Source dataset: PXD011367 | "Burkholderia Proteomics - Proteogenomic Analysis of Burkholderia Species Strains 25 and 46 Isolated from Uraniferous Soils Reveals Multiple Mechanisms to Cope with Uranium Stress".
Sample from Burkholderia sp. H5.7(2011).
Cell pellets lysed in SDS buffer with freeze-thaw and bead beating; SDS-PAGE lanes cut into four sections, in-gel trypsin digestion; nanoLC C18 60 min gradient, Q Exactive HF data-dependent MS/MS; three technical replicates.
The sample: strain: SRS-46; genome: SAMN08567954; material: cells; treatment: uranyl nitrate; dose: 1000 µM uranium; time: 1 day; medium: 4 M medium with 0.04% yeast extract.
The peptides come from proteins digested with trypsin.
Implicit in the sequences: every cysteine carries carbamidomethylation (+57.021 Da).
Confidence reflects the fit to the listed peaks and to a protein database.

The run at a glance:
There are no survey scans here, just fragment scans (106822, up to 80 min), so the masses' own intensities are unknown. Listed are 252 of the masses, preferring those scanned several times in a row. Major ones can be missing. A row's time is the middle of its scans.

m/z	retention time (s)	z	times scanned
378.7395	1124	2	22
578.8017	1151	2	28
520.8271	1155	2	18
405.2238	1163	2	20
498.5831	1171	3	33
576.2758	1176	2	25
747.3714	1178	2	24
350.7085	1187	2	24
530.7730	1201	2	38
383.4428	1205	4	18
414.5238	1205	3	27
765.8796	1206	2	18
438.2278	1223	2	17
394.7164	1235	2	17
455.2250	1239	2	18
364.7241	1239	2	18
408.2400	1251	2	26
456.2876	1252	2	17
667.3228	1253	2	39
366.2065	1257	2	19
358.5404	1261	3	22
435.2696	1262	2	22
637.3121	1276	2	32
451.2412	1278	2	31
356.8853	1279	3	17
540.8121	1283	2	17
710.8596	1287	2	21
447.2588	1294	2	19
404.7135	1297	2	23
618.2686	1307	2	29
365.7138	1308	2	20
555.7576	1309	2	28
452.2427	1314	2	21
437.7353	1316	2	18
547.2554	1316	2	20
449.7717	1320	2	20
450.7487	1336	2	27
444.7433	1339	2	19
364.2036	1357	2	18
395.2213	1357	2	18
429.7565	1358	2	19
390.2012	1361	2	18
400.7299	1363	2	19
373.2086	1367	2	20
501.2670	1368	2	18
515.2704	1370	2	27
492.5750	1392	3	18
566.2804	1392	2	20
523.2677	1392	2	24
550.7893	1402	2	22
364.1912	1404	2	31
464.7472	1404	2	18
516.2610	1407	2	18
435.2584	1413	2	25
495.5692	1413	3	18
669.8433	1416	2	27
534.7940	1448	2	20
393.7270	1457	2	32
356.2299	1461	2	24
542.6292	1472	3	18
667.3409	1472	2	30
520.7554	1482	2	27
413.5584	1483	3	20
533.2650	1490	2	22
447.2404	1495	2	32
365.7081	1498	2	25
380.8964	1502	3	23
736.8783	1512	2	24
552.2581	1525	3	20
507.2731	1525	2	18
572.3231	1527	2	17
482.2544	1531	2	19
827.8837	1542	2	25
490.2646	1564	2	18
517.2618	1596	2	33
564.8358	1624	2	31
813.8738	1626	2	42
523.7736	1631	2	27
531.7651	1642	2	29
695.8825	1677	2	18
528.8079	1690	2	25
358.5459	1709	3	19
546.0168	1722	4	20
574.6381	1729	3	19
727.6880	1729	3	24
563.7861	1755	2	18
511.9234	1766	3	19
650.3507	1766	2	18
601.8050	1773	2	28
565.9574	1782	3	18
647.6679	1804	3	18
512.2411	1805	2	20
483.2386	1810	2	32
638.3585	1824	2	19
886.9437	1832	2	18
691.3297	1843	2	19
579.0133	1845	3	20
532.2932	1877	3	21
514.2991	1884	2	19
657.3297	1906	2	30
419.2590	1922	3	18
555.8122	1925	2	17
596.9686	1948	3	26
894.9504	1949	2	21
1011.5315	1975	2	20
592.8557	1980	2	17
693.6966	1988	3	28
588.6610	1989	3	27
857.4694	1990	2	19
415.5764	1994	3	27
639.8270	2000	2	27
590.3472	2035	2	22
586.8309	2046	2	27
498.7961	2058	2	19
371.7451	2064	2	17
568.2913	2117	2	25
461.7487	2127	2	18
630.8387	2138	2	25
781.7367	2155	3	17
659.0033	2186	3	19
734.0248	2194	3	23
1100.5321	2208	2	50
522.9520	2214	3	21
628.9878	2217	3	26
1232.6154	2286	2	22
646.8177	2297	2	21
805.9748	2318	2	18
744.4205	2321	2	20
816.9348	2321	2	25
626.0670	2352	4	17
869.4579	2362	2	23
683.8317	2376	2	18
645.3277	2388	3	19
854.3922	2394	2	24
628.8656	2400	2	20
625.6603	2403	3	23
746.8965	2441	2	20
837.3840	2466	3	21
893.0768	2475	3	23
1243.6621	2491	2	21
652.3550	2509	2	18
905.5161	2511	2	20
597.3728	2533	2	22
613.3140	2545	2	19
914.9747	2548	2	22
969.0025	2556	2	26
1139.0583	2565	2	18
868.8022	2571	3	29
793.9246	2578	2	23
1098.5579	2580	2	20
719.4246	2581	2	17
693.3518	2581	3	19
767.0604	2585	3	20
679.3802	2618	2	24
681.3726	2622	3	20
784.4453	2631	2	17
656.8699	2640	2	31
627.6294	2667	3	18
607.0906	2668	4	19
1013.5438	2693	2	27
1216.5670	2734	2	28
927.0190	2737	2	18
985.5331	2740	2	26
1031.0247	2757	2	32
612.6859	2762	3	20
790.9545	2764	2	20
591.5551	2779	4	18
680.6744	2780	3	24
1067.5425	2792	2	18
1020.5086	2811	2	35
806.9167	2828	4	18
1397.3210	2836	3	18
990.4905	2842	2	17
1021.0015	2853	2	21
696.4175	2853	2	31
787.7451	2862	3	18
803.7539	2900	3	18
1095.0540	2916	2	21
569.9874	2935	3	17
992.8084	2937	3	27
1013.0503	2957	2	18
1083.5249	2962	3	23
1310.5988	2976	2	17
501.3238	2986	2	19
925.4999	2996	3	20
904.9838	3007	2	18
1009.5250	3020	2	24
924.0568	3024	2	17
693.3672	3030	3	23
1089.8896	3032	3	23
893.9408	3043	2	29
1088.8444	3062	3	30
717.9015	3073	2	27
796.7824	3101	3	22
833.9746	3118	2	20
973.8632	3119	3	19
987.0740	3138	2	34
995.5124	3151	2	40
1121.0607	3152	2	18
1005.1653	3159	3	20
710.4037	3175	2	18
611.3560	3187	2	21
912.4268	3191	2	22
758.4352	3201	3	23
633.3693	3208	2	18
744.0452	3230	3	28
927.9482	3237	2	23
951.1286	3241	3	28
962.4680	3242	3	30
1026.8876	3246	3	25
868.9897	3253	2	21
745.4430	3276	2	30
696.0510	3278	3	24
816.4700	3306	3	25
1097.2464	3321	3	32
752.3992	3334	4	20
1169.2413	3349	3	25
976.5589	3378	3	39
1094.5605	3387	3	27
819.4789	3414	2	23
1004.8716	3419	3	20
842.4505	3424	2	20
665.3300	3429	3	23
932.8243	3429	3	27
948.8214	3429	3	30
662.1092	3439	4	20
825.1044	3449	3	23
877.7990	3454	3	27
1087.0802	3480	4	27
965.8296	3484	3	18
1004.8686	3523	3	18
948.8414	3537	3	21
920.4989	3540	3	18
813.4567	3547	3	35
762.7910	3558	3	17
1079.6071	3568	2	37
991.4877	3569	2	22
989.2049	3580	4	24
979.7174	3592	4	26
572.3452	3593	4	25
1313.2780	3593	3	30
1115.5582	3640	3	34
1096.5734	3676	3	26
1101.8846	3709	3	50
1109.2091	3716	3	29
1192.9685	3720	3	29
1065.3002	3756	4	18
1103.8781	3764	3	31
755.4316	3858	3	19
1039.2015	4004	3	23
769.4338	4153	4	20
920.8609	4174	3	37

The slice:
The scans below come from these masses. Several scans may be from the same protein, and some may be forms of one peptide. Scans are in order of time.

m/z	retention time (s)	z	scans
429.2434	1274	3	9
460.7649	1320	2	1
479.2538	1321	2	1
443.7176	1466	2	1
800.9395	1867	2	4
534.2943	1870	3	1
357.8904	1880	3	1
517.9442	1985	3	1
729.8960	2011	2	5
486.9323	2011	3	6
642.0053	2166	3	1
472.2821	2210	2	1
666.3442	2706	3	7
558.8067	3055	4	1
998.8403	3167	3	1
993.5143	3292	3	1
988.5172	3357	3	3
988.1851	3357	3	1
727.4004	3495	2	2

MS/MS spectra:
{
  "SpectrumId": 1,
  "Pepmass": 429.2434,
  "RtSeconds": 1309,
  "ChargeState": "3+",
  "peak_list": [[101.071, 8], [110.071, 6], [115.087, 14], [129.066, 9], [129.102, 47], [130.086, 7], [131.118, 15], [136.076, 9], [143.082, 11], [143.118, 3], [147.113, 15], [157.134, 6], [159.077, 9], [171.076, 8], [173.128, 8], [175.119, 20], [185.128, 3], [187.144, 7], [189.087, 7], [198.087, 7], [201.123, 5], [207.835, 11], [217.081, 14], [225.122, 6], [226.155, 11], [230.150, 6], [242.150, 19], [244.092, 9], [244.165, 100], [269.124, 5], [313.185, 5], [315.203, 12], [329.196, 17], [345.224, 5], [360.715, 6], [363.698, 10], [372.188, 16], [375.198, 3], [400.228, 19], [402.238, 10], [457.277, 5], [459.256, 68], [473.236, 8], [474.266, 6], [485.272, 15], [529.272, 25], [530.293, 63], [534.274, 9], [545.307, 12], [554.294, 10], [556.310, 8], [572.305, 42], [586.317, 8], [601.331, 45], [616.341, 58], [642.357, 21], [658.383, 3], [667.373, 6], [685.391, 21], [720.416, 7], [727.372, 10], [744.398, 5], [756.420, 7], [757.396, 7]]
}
Explained peaks: 101.071 internal AG-CO; 115.087 internal AA-CO; 129.066 internal AG; 129.102 y1-H2O; 130.086 y1-NH3; 143.082 internal AA; 147.113 y1; 157.134 internal AL-CO; 159.077 internal SA; 173.128 a2; 185.128 internal AL; 201.123 b2; 226.155 y2-H2O; 230.150 internal TK; 244.092 internal GDA; 244.165 y2; 313.185 internal LAAG; 315.203 y3; 372.188 internal KGDA; 402.238 y4; 459.256 y5; 530.293 y6; 554.294 b6-H2O; 572.305 b6; 601.331 y7; 667.373 b7-H2O; 685.391 b7; 756.420 b8
Candidate sequences:
1) VTKGDALAAGSAPK (confidence 0.99)
Source protein: Dihydrolipoyllysine-residue succinyltransferase component of 2-oxoglutarate dehydrogenase complex (CO711_16330, A0ABM6NWN0, Burkholderia cepacia)

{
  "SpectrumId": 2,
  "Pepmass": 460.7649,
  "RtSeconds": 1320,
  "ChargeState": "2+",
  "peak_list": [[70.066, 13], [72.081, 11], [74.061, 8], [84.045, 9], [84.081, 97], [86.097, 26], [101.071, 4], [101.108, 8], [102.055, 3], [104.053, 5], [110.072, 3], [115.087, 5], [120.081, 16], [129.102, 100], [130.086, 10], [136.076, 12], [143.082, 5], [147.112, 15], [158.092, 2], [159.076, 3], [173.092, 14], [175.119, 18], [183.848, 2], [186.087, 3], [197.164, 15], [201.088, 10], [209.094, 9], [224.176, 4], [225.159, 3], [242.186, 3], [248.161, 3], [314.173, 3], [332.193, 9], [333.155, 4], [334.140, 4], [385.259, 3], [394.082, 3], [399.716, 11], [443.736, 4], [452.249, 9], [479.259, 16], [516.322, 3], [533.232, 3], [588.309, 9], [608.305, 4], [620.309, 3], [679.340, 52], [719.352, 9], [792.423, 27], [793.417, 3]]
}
Explained peaks: 84.045 immonium E-H2O; 84.081 immonium K-NH3; 86.097 immonium L/I; 101.071 immonium Q; 101.108 a1; 102.055 immonium E; 120.081 immonium F; 129.102 y1-H2O; 130.086 y1-NH3; 147.112 y1; 224.176 b2-H2O; 225.159 b2-NH3; 242.186 b2; 314.173 internal IAE; 332.193 y3; 333.155 internal FGQ; 334.140 internal EFG; 452.249 parent-NH3++; 479.259 y4; 608.305 y5; 679.340 y6; 792.423 y7
Candidate sequences:
1) KIAEFGQK (confidence 0.99)
Source protein: Dihydrolipoyllysine-residue succinyltransferase component of 2-oxoglutarate dehydrogenase complex (CO711_16330, A0ABM6NWN0, Burkholderia cepacia)

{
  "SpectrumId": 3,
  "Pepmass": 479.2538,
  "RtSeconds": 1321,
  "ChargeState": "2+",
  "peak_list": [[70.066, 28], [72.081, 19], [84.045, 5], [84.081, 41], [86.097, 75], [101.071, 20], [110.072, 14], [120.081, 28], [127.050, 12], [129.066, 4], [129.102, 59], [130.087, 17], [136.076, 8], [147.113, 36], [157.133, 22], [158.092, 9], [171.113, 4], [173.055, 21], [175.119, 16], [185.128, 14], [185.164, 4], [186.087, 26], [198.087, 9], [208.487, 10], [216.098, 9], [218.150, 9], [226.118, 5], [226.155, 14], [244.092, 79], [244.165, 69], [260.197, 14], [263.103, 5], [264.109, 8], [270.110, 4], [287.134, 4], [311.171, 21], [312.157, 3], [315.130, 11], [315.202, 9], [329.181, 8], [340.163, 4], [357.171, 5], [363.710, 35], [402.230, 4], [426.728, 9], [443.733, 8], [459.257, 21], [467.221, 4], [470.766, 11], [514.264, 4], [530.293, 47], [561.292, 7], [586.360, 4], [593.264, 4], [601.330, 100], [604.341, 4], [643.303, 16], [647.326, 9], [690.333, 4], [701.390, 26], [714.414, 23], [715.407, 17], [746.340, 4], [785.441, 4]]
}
Compared with scan 1, this peptide measures about 328.22 Da lighter. The peaks in common include scan 1's y1, y2, y3, y4, y5, y6 and y7. Moved by the same mass: that scan's b6 to 244.092 (b3 here).
Explained peaks: 70.066 immonium P; 84.081 immonium K-NH3; 86.097 immonium L/I; 101.071 internal AG-CO; 129.066 internal AG; 129.102 y1-H2O; 130.087 y1-NH3; 147.113 y1; 157.133 internal AL-CO; 173.055 b2; 185.128 internal AL; 216.098 a3; 226.155 y2-H2O; 244.092 b3; 244.165 y2; 287.134 internal AAGS; 315.202 y3; 402.230 y4; 459.257 y5; 530.293 y6; 601.330 y7; 643.303 b8; 714.414 y8
Candidate sequences:
1) GDALAAGSAPK (confidence 0.99)
Source protein: Dihydrolipoyllysine-residue succinyltransferase component of 2-oxoglutarate dehydrogenase complex (CO711_16330, A0ABM6NWN0, Burkholderia cepacia)

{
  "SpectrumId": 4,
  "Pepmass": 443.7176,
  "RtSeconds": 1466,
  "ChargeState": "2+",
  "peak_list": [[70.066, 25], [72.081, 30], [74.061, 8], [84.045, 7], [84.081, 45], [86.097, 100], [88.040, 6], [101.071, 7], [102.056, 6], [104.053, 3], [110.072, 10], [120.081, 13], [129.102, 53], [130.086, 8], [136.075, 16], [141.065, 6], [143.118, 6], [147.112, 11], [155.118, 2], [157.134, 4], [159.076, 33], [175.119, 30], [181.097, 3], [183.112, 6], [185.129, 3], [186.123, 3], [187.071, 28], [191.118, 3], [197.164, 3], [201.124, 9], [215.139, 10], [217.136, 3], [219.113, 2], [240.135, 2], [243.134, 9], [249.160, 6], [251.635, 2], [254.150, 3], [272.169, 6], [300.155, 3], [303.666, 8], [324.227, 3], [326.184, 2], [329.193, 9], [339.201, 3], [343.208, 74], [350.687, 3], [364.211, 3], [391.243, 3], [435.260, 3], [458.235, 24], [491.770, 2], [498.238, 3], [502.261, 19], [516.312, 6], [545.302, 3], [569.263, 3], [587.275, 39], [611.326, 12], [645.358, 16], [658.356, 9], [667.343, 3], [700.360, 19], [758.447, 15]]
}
Explained peaks: 70.066 immonium P; 84.045 immonium E-H2O; 86.097 immonium L/I; 88.040 a1; 102.056 immonium E; 157.134 internal AL-CO; 159.076 a2; 175.119 y1; 185.129 internal AL; 187.071 b2; 215.139 internal LE-CO; 243.134 internal LE; 300.155 b3; 326.184 y3-NH3; 343.208 y3; 350.687 y6++; 458.235 y4; 569.263 y5-H2O; 587.275 y5; 700.360 y6
Candidate sequences:
1) DALEDPAR (confidence 0.98)
Source protein: Dihydrolipoyllysine-residue succinyltransferase component of 2-oxoglutarate dehydrogenase complex (CO711_16330, A0ABM6NWN0, Burkholderia cepacia)

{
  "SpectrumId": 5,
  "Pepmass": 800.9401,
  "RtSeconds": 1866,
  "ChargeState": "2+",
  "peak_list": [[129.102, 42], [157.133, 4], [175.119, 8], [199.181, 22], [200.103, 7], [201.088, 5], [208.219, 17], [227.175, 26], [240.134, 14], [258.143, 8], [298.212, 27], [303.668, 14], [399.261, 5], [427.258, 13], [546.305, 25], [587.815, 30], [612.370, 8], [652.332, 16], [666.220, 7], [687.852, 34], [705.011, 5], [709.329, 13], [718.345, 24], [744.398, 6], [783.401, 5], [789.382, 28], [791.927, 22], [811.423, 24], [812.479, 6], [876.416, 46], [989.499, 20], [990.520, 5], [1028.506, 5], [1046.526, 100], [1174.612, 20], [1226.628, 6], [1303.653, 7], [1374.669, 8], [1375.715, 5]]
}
Explained peaks: 175.119 y1; 199.181 a2; 201.088 internal AE; 227.175 b2; 240.134 internal EK-H2O; 258.143 internal EK; 298.212 b3; 399.261 a4; 427.258 b4; 546.305 y6; 587.815 y13++; 612.370 b6; 652.332 y14++; 687.852 y15++; 718.345 y8; 744.398 y16++; 789.382 y9; 791.927 parent-H2O++; 812.479 b8; 876.416 y10; 989.499 y11; 1028.506 y12-H2O; 1046.526 y12; 1174.612 y13; 1303.653 y14
Candidate sequences:
1) LLAEKGLSAGDVAGSGR (confidence 0.99)
Source protein: Dihydrolipoyllysine-residue succinyltransferase component of 2-oxoglutarate dehydrogenase complex (CO711_16330, A0ABM6NWN0, Burkholderia cepacia)

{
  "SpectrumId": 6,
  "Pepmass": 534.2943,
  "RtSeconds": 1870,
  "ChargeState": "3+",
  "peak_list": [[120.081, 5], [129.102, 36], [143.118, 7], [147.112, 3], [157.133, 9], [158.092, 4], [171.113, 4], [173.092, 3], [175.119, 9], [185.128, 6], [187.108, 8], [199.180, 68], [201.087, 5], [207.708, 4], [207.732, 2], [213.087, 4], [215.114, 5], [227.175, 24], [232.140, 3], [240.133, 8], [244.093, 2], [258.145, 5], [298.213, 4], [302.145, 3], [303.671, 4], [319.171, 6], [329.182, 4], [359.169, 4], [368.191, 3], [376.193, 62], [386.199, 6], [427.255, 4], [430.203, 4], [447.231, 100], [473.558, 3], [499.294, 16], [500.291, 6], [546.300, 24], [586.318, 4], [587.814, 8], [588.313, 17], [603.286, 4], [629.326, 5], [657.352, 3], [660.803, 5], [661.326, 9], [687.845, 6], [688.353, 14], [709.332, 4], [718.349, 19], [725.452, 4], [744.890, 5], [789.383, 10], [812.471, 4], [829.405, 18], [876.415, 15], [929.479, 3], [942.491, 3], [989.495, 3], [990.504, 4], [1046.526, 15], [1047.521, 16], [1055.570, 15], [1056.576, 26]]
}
The same neutral mass as scan 5, at another charge and at about the same time. Recurring here: scan 5's y6, y8, y9, y10, y11, y12, y13++ and y15++.
Explained peaks: 143.118 internal GL-CO; 157.133 internal LA-CO; 158.092 y1-NH3; 171.113 internal GL; 173.092 internal AE-CO; 175.119 y1; 185.128 internal LA; 199.180 a2; 201.087 internal AE; 215.114 y2-NH3; 227.175 b2; 232.140 y2; 240.133 internal EK-H2O; 244.093 internal AGD; 258.145 internal EK; 298.213 b3; 302.145 y3-NH3; 319.171 y3; 329.182 internal AEK; 359.169 y4-NH3; 376.193 y4; 427.255 b4; 430.203 y5-NH3; 447.231 y5; 546.300 y6; 587.814 y13++; 661.326 y7; 687.845 y15++; 718.349 y8; 725.452 b7; 789.383 y9; 876.415 y10; 989.495 y11; 990.504 y11 isotope; 1046.526 y12; 1047.521 y12 isotope; 1055.570 b11
Candidate sequences:
1) LLAEKGLSAGDVAGSGR (confidence 0.99)
Source protein: Dihydrolipoyllysine-residue succinyltransferase component of 2-oxoglutarate dehydrogenase complex (CO711_16330, A0ABM6NWN0, Burkholderia cepacia)

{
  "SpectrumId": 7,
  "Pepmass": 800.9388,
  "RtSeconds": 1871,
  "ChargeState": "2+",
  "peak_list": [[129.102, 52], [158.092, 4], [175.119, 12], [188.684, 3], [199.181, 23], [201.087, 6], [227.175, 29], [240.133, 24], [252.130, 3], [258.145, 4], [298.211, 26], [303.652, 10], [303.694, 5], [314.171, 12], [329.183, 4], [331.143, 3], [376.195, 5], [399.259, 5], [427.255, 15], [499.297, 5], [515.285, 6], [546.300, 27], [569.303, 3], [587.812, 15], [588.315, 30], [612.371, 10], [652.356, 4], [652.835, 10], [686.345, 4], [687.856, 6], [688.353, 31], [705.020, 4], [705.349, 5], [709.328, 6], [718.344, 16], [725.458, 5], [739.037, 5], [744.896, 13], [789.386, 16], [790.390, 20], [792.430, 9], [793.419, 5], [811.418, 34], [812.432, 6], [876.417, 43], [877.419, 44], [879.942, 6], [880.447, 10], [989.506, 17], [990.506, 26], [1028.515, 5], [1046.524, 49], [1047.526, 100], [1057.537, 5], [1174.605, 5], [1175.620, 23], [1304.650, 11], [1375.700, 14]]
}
Same neutral mass as scan 6, at another charge and at about the same time. Shared peaks include that scan's y6, y8, y9, y10, y11, y12, y13++ and y15++.
Explained peaks: 158.092 y1-NH3; 175.119 y1; 199.181 a2; 227.175 b2; 240.133 internal GLS-H2O; 258.145 internal GLS; 298.211 b3; 314.171 internal LAE; 329.183 internal AEK; 376.195 y4; 399.259 a4; 427.255 b4; 546.300 y6; 587.812 y13++; 612.371 b6; 687.856 y15++; 718.344 y8; 725.458 b7; 789.386 y9; 792.430 parent-NH3++; 876.417 y10; 877.419 y10 isotope; 989.506 y11; 1028.515 y12-H2O; 1046.524 y12
Candidate sequences:
1) LLAEKGLSAGDVAGSGR (confidence 0.99)
Source protein: Dihydrolipoyllysine-residue succinyltransferase component of 2-oxoglutarate dehydrogenase complex (CO711_16330, A0ABM6NWN0, Burkholderia cepacia)

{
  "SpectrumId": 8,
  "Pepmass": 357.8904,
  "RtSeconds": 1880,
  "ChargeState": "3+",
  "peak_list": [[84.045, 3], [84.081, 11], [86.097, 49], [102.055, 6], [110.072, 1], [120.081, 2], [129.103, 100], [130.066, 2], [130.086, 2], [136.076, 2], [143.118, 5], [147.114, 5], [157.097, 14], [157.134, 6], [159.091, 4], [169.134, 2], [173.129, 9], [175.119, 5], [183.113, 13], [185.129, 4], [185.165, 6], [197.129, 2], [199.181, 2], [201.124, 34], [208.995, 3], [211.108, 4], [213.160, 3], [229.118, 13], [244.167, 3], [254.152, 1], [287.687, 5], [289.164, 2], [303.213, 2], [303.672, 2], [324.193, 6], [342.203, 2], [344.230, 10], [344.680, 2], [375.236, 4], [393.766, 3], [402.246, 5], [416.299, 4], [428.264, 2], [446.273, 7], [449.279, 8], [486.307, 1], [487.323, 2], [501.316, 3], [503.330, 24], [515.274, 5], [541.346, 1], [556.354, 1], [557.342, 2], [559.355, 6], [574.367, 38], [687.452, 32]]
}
Explained peaks: 84.045 immonium E-H2O; 84.081 immonium K-NH3; 86.097 immonium L/I; 102.055 immonium E; 129.103 a2; 130.086 y1-NH3; 147.114 y1; 157.097 b2; 157.134 internal LA-CO; 173.129 internal SL-CO; 183.113 internal SL-H2O; 185.129 internal LA; 185.165 internal VL-CO; 201.124 internal SL; 211.108 internal VE-H2O; 213.160 internal VL; 229.118 internal VE; 287.687 y5++; 303.213 y2; 324.193 internal EVL-H2O; 342.203 internal EVL; 344.230 y6++; 393.766 y7++; 416.299 y3; 428.264 internal ASLR; 449.279 y8-H2O++; 486.307 y4-NH3; 503.330 y4; 556.354 y5-H2O; 557.342 y5-NH3; 574.367 y5; 687.452 y6
Candidate sequences:
1) GVEVLASLRK (confidence 0.99)
Source protein: Glutathione S-transferase (WL29_03060, A0A119JD51, Burkholderia ubonensis)

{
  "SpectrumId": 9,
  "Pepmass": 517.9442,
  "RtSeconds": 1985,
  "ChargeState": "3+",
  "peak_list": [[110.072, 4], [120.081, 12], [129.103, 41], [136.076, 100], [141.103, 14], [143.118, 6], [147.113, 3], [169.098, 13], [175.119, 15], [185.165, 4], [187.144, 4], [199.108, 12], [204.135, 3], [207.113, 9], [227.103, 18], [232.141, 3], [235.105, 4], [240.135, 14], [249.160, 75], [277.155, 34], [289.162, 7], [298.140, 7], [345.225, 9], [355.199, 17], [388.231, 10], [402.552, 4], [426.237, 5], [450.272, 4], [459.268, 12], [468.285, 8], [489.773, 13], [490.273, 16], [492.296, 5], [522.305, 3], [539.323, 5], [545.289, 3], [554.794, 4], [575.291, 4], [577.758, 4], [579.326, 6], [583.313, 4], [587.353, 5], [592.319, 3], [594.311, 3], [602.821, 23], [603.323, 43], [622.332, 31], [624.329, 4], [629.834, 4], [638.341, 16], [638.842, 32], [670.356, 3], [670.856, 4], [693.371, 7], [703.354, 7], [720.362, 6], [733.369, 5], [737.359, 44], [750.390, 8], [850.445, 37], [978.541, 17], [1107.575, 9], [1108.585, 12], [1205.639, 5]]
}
Explained peaks: 136.076 immonium Y; 141.103 internal AP-CO; 169.098 internal AP; 175.119 y1; 199.108 internal PE-CO; 227.103 internal PE; 249.160 a2; 277.155 b2; 289.162 y2; 298.140 internal APE; 355.199 internal PEK; 388.231 y3; 426.237 internal APEK; 459.268 y4; 468.285 internal PEKI; 489.773 y8++; 490.273 y8++ isotope; 545.289 y9-H2O++; 583.313 internal PEKID; 594.311 y10-NH3++; 602.821 y10++; 622.332 y5; 638.341 y11++; 737.359 y6; 850.445 y7; 978.541 y8; 1107.575 y9; 1108.585 y9 isotope
Candidate sequences:
1) LYAPEKIDYAVNR (confidence 0.99)
Source protein: Glutathione S-transferase (WL29_03060, A0A119JD51, Burkholderia ubonensis)

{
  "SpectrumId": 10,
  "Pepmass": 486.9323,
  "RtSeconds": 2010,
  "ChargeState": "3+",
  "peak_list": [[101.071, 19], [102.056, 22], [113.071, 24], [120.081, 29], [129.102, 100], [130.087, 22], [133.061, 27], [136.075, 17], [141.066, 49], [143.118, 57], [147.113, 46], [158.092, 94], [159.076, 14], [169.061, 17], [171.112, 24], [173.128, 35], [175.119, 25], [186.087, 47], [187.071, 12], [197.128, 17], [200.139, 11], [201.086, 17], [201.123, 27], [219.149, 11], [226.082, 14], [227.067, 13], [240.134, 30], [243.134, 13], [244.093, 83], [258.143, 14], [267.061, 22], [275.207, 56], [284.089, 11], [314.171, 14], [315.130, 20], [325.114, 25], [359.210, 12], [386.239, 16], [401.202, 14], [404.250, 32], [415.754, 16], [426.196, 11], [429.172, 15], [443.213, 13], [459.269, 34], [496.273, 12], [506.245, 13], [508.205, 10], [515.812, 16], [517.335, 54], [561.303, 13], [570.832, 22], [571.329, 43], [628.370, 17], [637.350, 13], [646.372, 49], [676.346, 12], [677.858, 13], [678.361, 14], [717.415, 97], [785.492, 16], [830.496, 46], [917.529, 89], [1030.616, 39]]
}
Explained peaks: 101.071 immonium Q; 102.056 immonium E; 129.102 y1-H2O; 130.087 y1-NH3; 147.113 y1; 158.092 a2; 159.076 internal AD-CO; 169.061 b2-NH3; 173.128 internal LS-CO; 186.087 b2; 187.071 internal AD; 201.086 internal AE; 201.123 internal LS; 240.134 internal EK-H2O; 243.134 internal EI; 244.093 internal DQ; 258.143 internal EK; 275.207 y2; 284.089 b3-NH3; 314.171 internal LAE; 315.130 internal ADQ; 359.210 y6++; 386.239 y3-H2O; 401.202 internal SLAE; 404.250 y3; 415.754 y7++; 429.172 b4; 443.213 internal AEIE; 459.269 y8++; 515.812 y9++; 517.335 y4; 570.832 y10-H2O++; 571.329 y10-NH3++; 628.370 y5-H2O; 637.350 y11++; 646.372 y5; 717.415 y6; 830.496 y7; 917.529 y8; 1030.616 y9
Candidate sequences:
1) NADQLSLAEIEKK (confidence 0.99)
Source protein: Dihydrolipoyllysine-residue succinyltransferase component of 2-oxoglutarate dehydrogenase complex (CO711_16330, A0ABM6NWN0, Burkholderia cepacia)

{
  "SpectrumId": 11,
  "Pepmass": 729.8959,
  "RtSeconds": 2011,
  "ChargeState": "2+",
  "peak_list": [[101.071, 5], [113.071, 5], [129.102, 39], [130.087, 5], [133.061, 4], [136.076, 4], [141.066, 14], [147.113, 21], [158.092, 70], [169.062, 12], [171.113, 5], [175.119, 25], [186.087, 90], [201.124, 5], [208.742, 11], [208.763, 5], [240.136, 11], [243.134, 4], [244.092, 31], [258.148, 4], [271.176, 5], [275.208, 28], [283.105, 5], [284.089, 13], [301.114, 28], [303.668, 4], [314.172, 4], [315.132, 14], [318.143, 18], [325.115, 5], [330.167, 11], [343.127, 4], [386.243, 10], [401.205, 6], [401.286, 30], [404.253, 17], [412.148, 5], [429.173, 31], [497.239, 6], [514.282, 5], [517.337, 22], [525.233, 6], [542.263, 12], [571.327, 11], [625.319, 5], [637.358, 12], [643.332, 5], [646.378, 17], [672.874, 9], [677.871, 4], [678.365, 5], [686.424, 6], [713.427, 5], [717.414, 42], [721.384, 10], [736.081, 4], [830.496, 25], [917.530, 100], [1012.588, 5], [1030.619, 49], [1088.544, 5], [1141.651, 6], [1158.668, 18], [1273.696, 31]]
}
Same neutral mass as scan 10, at another charge and at about the same time. Shared peaks include that scan's y3, y4, y5, y6, y7, y8, y9 and y11++.
Explained peaks: 101.071 immonium Q; 129.102 y1-H2O; 130.087 y1-NH3; 147.113 y1; 158.092 a2; 169.062 b2-NH3; 186.087 b2; 201.124 internal LS; 243.134 internal EI; 244.092 internal DQ; 275.208 y2; 283.105 b3-H2O; 284.089 b3-NH3; 301.114 b3; 314.172 internal LAE; 315.132 internal ADQ; 386.243 y3-H2O; 401.205 internal SLAE; 404.253 y3; 412.148 b4-NH3; 429.173 b4; 517.337 y4; 525.233 b5-NH3; 542.263 b5; 571.327 y10-NH3++; 637.358 y11++; 646.378 y5; 672.874 y12++; 717.414 y6; 721.384 parent-NH3++; 830.496 y7; 917.530 y8; 1030.619 y9; 1141.651 y10-NH3; 1158.668 y10; 1273.696 y11
Candidate sequences:
1) NADQLSLAEIEKK (confidence 0.99)
Source protein: Dihydrolipoyllysine-residue succinyltransferase component of 2-oxoglutarate dehydrogenase complex (CO711_16330, A0ABM6NWN0, Burkholderia cepacia)

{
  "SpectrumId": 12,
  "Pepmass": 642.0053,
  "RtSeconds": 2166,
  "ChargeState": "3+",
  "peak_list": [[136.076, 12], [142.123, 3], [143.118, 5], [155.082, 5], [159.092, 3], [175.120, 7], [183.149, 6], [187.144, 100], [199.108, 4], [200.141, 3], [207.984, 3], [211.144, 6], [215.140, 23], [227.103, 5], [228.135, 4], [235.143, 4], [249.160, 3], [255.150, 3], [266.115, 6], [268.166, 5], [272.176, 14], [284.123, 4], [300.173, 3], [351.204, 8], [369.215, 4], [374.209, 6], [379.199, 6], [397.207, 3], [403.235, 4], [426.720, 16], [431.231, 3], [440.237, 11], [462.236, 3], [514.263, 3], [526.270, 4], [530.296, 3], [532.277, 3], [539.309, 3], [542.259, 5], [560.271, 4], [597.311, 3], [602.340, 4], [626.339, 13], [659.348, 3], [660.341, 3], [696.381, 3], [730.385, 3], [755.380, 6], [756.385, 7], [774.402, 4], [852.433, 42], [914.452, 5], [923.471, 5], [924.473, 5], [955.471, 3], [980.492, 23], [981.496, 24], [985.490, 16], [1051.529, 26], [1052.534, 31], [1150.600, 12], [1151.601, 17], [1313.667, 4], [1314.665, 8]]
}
Explained peaks: 136.076 immonium Y; 155.082 internal GP; 175.120 y1; 183.149 internal PL-CO; 187.144 a2; 199.108 internal PE-CO; 211.144 internal PL; 215.140 b2; 227.103 internal PE; 228.135 internal VAG; 266.115 internal EGP-H2O; 268.166 internal GPL; 284.123 internal EGP; 374.209 internal PLY; 397.207 internal IEGP; 426.720 y8++; 431.231 internal GPLY; 440.237 y4; 462.236 y9++; 526.270 y11++; 539.309 y5; 626.339 y6; 755.380 y7; 774.402 b7; 852.433 y8; 923.471 y9; 924.473 y9 isotope; 980.492 y10; 981.496 y10 isotope; 1051.529 y11; 1052.534 y11 isotope; 1150.600 y12; 1151.601 b12-H2O; 1313.667 y13
Candidate sequences:
1) TIEGPLYVAGAPESVGHAR (confidence 0.99)
Source protein: catechol 1,2-dioxygenase (A0A346ARQ5, Burkholderia cepacia)

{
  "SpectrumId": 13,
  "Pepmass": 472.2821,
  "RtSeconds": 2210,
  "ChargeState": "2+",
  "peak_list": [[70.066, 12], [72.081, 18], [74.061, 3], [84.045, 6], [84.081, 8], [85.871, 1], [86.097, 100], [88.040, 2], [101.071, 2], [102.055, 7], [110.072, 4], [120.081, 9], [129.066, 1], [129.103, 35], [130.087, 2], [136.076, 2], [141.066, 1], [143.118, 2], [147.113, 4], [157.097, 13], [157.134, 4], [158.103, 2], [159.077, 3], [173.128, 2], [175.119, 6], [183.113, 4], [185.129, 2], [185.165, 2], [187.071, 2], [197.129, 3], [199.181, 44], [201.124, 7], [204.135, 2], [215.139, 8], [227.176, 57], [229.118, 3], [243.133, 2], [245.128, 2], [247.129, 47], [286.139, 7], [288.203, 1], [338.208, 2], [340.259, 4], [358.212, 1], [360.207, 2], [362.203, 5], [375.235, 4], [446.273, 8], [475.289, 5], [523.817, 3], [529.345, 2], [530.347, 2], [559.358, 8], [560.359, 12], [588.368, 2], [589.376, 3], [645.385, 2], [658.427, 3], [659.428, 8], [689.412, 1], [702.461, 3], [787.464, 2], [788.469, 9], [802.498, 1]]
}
Against scan 8, the neutral mass is about 128.10 Da lighter. The peaks in common include that scan's b2. Shifted by that mass: that scan's y2 to 175.119 (y1 here), y3 to 288.203 (y2 here), y4 to 375.235 (y3 here), y5 to 446.273 (y4 here), y6 to 559.358 (y5 here).
Explained peaks: 72.081 immonium V; 84.045 immonium E-H2O; 86.097 immonium L/I; 102.055 immonium E; 129.103 a2; 157.097 b2; 158.103 b2 isotope; 175.119 y1; 286.139 b3; 288.203 y2; 358.212 y3-NH3; 375.235 y3; 446.273 y4; 559.358 y5; 658.427 y6; 787.464 y7
Candidate sequences:
1) GVEVLASLR (confidence 0.95)
Source protein: Glutathione S-transferase (WL29_03060, A0A119JD51, Burkholderia ubonensis)

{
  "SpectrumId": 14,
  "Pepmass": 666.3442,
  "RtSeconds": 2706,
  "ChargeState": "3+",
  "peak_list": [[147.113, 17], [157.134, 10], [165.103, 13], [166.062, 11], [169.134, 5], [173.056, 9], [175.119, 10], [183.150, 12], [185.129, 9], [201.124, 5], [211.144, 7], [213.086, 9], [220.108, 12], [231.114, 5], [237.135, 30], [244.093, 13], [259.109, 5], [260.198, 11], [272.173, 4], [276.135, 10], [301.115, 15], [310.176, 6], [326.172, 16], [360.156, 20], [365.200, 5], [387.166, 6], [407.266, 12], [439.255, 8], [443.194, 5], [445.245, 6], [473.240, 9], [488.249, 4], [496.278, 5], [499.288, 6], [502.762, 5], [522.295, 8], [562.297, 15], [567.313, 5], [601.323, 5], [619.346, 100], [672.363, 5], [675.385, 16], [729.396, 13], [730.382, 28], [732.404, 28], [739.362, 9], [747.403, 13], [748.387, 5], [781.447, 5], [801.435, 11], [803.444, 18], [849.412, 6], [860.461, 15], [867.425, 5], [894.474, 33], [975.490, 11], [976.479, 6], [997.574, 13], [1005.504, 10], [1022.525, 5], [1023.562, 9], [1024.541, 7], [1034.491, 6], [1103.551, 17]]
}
Explained peaks: 147.113 y1; 173.056 internal GD; 183.150 internal PI-CO; 211.144 internal PI; 213.086 internal PD; 237.135 b2; 244.093 internal DQ; 260.198 y2; 276.135 internal QF; 301.115 internal GDQ; 310.176 y5++; 326.172 internal PID; 360.156 internal PDF; 365.200 y6-H2O++; 407.266 y3; 439.255 internal PIDI; 473.240 internal PDFL; 488.249 b10++; 496.278 internal PIDIG; 502.762 y8-H2O++; 522.295 y4; 562.297 b5; 567.313 internal PIDIGA; 619.346 y5; 675.385 b6; 729.396 y6-H2O; 730.382 y6-NH3; 732.404 b7; 747.403 y6; 803.444 b8; 860.461 b9; 894.474 y7; 975.490 b10; 1005.504 y8-NH3; 1022.525 y8; 1103.551 b11
Candidate sequences:
1) VHPIDIGAGDQFQPDFLK (confidence 0.99)
Source protein: Glutathione S-transferase (WL29_03060, A0A119JD51, Burkholderia ubonensis)

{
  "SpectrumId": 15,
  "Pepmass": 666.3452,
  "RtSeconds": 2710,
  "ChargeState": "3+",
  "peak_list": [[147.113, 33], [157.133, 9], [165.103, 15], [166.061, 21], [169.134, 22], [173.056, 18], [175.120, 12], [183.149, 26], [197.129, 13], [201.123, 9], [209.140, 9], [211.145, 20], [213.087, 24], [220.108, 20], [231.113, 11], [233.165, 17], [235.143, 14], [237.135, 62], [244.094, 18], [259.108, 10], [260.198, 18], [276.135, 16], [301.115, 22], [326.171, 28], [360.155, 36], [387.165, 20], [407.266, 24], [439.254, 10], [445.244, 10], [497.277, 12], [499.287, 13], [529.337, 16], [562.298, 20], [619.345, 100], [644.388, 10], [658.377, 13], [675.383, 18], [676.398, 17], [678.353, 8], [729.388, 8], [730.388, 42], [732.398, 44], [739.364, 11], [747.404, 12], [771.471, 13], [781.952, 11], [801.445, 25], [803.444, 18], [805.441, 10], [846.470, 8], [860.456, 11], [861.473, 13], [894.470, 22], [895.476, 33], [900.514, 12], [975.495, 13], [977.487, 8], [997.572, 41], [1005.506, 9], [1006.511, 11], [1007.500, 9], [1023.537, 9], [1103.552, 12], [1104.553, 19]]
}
The same precursor as scan 14 and at about the same time. Recurring here: scan 14's b10, b11, y1, y2, y3, y5, y6 and y7.
Explained peaks: 147.113 y1; 209.140 a2; 237.135 b2; 244.094 internal AGD; 260.198 y2; 301.115 internal GDQ; 326.171 internal PID; 360.155 internal PDF; 407.266 y3; 439.254 internal PIDI; 562.298 b5; 619.345 y5; 675.383 b6; 729.388 y6-H2O; 732.398 b7; 747.404 y6; 803.444 b8; 860.456 b9; 894.470 y7; 975.495 b10; 1005.506 y8-NH3; 1103.552 b11
Candidate sequences:
1) VHPIDIGAGDQFQPDFLK (confidence 0.99)
Source protein: Glutathione S-transferase (WL29_03060, A0A119JD51, Burkholderia ubonensis)

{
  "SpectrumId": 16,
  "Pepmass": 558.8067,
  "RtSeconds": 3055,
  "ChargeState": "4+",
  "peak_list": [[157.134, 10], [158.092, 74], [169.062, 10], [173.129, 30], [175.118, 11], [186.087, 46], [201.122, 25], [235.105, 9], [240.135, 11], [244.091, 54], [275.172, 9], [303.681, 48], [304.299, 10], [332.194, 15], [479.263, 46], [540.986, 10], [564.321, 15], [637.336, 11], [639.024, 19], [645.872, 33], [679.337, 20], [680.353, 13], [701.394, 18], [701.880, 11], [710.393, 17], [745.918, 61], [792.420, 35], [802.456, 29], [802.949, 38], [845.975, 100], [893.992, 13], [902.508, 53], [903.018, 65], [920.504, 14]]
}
Relative to scan 10, this peptide measures about 773.42 Da heavier. Recurring here: scan 10's b2. Shifted by that mass, divided by the ion's charge: scan 10's y6++ to 745.918 (y13++ here), y7++ to 802.456 (y14++ here), y8++ to 845.975 (y15++ here), y9++ to 902.508 (y16++ here).
Explained peaks: 158.092 a2; 169.062 b2-NH3; 173.129 internal LS-CO; 186.087 b2; 201.122 internal LS; 240.135 y4++; 244.091 internal DQ; 275.172 y2; 332.194 y3; 479.263 y4; 564.321 y15+++; 645.872 y11++; 679.337 y6; 701.394 y12-H2O++; 701.880 y12-NH3++; 710.393 y12++; 745.918 y13++; 792.420 y7; 802.456 y14++; 845.975 y15++; 893.992 y16-NH3++; 902.508 y16++; 903.018 y16++ isotope; 920.504 y8
Candidate sequences:
1) NADQLSLAEIEKKIAEFGQK (confidence 0.99)
Source protein: Dihydrolipoyllysine-residue succinyltransferase component of 2-oxoglutarate dehydrogenase complex (CO711_16330, A0ABM6NWN0, Burkholderia cepacia)

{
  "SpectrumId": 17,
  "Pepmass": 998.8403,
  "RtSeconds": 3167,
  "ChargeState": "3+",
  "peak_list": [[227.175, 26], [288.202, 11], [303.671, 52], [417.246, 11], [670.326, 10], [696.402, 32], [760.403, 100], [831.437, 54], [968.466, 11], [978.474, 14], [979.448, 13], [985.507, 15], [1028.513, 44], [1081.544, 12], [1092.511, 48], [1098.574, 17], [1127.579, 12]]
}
Explained peaks: 227.175 b2; 288.202 y2; 417.246 y3; 696.402 y6-CH4SO; 760.403 y6; 831.437 y7; 968.466 b9-NH3; 978.474 y8; 985.507 b9; 1028.513 y9-CH4SO; 1081.544 b10-NH3; 1092.511 y9; 1098.574 b10; 1127.579 y10-CH4SO
Candidate sequences:
1) LLESQQTNAILTTFNEVNM[+15.9949]APVM[+15.9949]ELR (confidence 0.90)
Source protein: Dihydrolipoyllysine-residue succinyltransferase component of 2-oxoglutarate dehydrogenase complex (CO711_16330, A0ABM6NWN0, Burkholderia cepacia)

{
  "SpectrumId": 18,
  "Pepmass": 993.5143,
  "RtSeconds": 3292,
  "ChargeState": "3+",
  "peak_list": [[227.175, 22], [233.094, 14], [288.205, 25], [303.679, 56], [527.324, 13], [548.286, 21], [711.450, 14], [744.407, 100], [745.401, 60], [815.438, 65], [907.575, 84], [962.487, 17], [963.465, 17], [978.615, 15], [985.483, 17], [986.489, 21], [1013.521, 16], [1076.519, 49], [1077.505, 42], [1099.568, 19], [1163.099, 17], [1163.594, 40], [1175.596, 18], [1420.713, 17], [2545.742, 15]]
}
Against scan 17, this peptide measures about 15.98 Da lighter. Shared peaks include that scan's b2 and y2. Moved by the same mass: that scan's y8 to 962.487, y9 to 1076.519.
Explained peaks: 227.175 b2; 288.205 y2; 548.286 y4; 744.407 y6; 815.438 y7; 962.487 y8; 985.483 b9; 1076.519 y9; 1175.596 y10
Candidate sequences:
1) LLESQQTNAILTTFNEVNM[+15.9949]APVMELR (confidence 0.90)
Source protein: Dihydrolipoyllysine-residue succinyltransferase component of 2-oxoglutarate dehydrogenase complex (CO711_16330, A0ABM6NWN0, Burkholderia cepacia)

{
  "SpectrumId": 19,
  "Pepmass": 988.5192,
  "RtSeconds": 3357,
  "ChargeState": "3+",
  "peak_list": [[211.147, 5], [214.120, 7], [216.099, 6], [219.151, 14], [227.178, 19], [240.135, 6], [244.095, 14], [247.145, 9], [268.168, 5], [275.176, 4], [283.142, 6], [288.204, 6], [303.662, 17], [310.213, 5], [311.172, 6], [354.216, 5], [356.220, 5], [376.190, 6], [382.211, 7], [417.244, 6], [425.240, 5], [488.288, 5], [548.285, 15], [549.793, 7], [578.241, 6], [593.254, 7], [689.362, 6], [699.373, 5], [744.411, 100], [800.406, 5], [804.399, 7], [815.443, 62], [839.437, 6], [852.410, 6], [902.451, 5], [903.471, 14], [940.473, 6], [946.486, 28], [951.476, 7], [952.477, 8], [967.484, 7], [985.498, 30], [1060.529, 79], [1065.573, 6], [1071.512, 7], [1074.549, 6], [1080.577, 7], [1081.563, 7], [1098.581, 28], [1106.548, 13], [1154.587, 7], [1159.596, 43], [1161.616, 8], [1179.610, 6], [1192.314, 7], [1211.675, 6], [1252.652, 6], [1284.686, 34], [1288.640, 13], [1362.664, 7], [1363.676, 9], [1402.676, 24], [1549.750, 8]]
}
Explained peaks: 214.120 internal VN; 216.099 internal SQ; 227.178 b2; 244.095 internal NE; 268.168 internal APV; 288.204 y2; 356.220 b3; 417.244 y3; 425.240 b4-H2O; 548.285 y4; 699.373 b6; 744.411 y6; 800.406 b7; 815.443 y7; 946.486 y8; 967.484 b9-H2O; 985.498 b9; 1060.529 y9; 1080.577 b10-H2O; 1081.563 b10-NH3; 1098.581 b10; 1159.596 y10; 1211.675 b11; 1288.640 y11; 1402.676 y12; 1549.750 y13
Candidate sequences:
1) LLESQQTNAILTTFNEVNMAPVMELR with an M+1 precursor (confidence 0.90)
Source protein: Dihydrolipoyllysine-residue succinyltransferase component of 2-oxoglutarate dehydrogenase complex (CO711_16330, A0ABM6NWN0, Burkholderia cepacia)

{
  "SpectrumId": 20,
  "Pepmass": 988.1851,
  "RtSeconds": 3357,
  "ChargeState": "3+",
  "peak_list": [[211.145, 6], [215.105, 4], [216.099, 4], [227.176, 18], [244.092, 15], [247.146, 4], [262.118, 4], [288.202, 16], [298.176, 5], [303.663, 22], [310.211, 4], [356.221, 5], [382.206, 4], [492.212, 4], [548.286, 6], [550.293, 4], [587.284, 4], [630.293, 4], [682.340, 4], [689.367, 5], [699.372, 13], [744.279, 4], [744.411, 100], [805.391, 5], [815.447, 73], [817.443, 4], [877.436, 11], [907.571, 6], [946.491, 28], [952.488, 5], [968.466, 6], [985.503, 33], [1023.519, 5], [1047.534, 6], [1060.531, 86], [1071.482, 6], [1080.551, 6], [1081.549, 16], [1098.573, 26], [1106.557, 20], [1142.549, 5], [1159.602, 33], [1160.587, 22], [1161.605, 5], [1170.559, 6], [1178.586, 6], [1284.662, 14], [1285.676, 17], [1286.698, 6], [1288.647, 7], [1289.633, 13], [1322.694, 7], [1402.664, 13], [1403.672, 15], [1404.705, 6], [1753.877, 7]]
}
Compared with scan 18, this peptide measures about 15.99 Da lighter. The peaks in common include that scan's b2, b9, y2, y4, y6 and y7. Moved by the same mass: that scan's y8 to 946.491, y9 to 1060.531, y10 to 1159.602.
Explained peaks: 216.099 internal SQ; 227.176 b2; 244.092 internal NE; 262.118 internal FN; 288.202 y2; 356.221 b3; 492.212 internal TFNE; 548.286 y4; 682.340 b6-NH3; 699.372 b6; 744.411 y6; 815.447 y7; 946.491 y8; 968.466 b9-NH3; 985.503 b9; 1060.531 y9; 1081.549 b10-NH3; 1098.573 b10; 1159.602 y10; 1288.647 y11; 1402.664 y12; 1403.672 y12 isotope
Candidate sequences:
1) LLESQQTNAILTTFNEVNMAPVMELR (confidence 0.90)
Source protein: Dihydrolipoyllysine-residue succinyltransferase component of 2-oxoglutarate dehydrogenase complex (CO711_16330, A0ABM6NWN0, Burkholderia cepacia)

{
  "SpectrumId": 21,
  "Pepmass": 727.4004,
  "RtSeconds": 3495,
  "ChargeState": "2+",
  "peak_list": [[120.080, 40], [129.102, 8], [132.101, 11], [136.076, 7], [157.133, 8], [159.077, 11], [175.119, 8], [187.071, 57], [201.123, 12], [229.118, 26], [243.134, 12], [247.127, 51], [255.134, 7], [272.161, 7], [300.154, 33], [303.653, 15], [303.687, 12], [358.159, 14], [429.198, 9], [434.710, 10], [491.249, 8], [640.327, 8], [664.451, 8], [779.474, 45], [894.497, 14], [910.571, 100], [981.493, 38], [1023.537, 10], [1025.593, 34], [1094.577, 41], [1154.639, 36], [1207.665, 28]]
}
Compared with scan 4, the neutral mass is about 567.37 Da heavier. Shared peaks include scan 4's b2 and b3. Shifted by that mass: scan 4's y3 to 910.571 (y8 here), y4 to 1025.593 (y9 here), y5 to 1154.639 (y10 here).
Explained peaks: 132.101 y1; 159.077 a2; 187.071 b2; 229.118 y2-H2O; 243.134 internal LE; 247.127 y2; 272.161 a3; 300.154 b3; 358.159 internal LED; 429.198 b4; 434.710 b8++; 491.249 b9++; 664.451 internal PARLLL; 910.571 y8; 981.493 b9; 1025.593 y9; 1094.577 b10; 1154.639 y10; 1207.665 b11
Candidate sequences:
1) DALEDPARLLLDL (confidence 0.99)
Source protein: Dihydrolipoyllysine-residue succinyltransferase component of 2-oxoglutarate dehydrogenase complex (CO711_16330, A0ABM6NWN0, Burkholderia cepacia)

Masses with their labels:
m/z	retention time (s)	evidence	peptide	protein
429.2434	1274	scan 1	VTKGDALAAGSAPK	Dihydrolipoyllysine-residue succinyltransferase component of 2-oxoglutarate dehydrogenase complex (A0ABM6NWN0)
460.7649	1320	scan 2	KIAEFGQK	Dihydrolipoyllysine-residue succinyltransferase component of 2-oxoglutarate dehydrogenase complex (A0ABM6NWN0)
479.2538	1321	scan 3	GDALAAGSAPK	Dihydrolipoyllysine-residue succinyltransferase component of 2-oxoglutarate dehydrogenase complex (A0ABM6NWN0)
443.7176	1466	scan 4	DALEDPAR	Dihydrolipoyllysine-residue succinyltransferase component of 2-oxoglutarate dehydrogenase complex (A0ABM6NWN0)
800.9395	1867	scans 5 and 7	LLAEKGLSAGDVAGSGR	Dihydrolipoyllysine-residue succinyltransferase component of 2-oxoglutarate dehydrogenase complex (A0ABM6NWN0)
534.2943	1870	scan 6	LLAEKGLSAGDVAGSGR	Dihydrolipoyllysine-residue succinyltransferase component of 2-oxoglutarate dehydrogenase complex (A0ABM6NWN0)
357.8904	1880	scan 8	GVEVLASLRK	Glutathione S-transferase (A0A119JD51)
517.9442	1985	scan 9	LYAPEKIDYAVNR	Glutathione S-transferase (A0A119JD51)
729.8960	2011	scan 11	NADQLSLAEIEKK	Dihydrolipoyllysine-residue succinyltransferase component of 2-oxoglutarate dehydrogenase complex (A0ABM6NWN0)
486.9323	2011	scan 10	NADQLSLAEIEKK	Dihydrolipoyllysine-residue succinyltransferase component of 2-oxoglutarate dehydrogenase complex (A0ABM6NWN0)
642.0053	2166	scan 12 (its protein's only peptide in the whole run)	TIEGPLYVAGAPESVGHAR	catechol 1,2-dioxygenase (A0A346ARQ5) (rests on one peptide)
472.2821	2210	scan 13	GVEVLASLR	Glutathione S-transferase (A0A119JD51)
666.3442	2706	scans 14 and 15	VHPIDIGAGDQFQPDFLK	Glutathione S-transferase (A0A119JD51)
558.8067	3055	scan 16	NADQLSLAEIEKKIAEFGQK	Dihydrolipoyllysine-residue succinyltransferase component of 2-oxoglutarate dehydrogenase complex (A0ABM6NWN0)
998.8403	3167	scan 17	LLESQQTNAILTTFNEVNM[+15.9949]APVM[+15.9949]ELR	Dihydrolipoyllysine-residue succinyltransferase component of 2-oxoglutarate dehydrogenase complex (A0ABM6NWN0)
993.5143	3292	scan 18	LLESQQTNAILTTFNEVNM[+15.9949]APVMELR	Dihydrolipoyllysine-residue succinyltransferase component of 2-oxoglutarate dehydrogenase complex (A0ABM6NWN0)
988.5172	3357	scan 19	LLESQQTNAILTTFNEVNMAPVMELR with an M+1 precursor	Dihydrolipoyllysine-residue succinyltransferase component of 2-oxoglutarate dehydrogenase complex (A0ABM6NWN0)
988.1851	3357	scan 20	LLESQQTNAILTTFNEVNMAPVMELR	Dihydrolipoyllysine-residue succinyltransferase component of 2-oxoglutarate dehydrogenase complex (A0ABM6NWN0)
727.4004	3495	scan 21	DALEDPARLLLDL	Dihydrolipoyllysine-residue succinyltransferase component of 2-oxoglutarate dehydrogenase complex (A0ABM6NWN0)

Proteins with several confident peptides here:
- Scans 1, 2, 3, 4, 5, 6, 7, 10, 11, 16, 17, 18, 19, 20 and 21: 9 peptides of Dihydrolipoyllysine-residue succinyltransferase component of 2-oxoglutarate dehydrogenase complex (CO711_16330, A0ABM6NWN0, Burkholderia cepacia). These scans cover residues 128-144, 148-161, 211-236, 305-324 and 412-424 of its 424 residues.
- Scans 8, 9, 13, 14 and 15: 4 peptides of Glutathione S-transferase (WL29_03060, A0A119JD51, Burkholderia ubonensis). These scans cover residues 28-45, 119-131 and 201-210 of its 230 residues.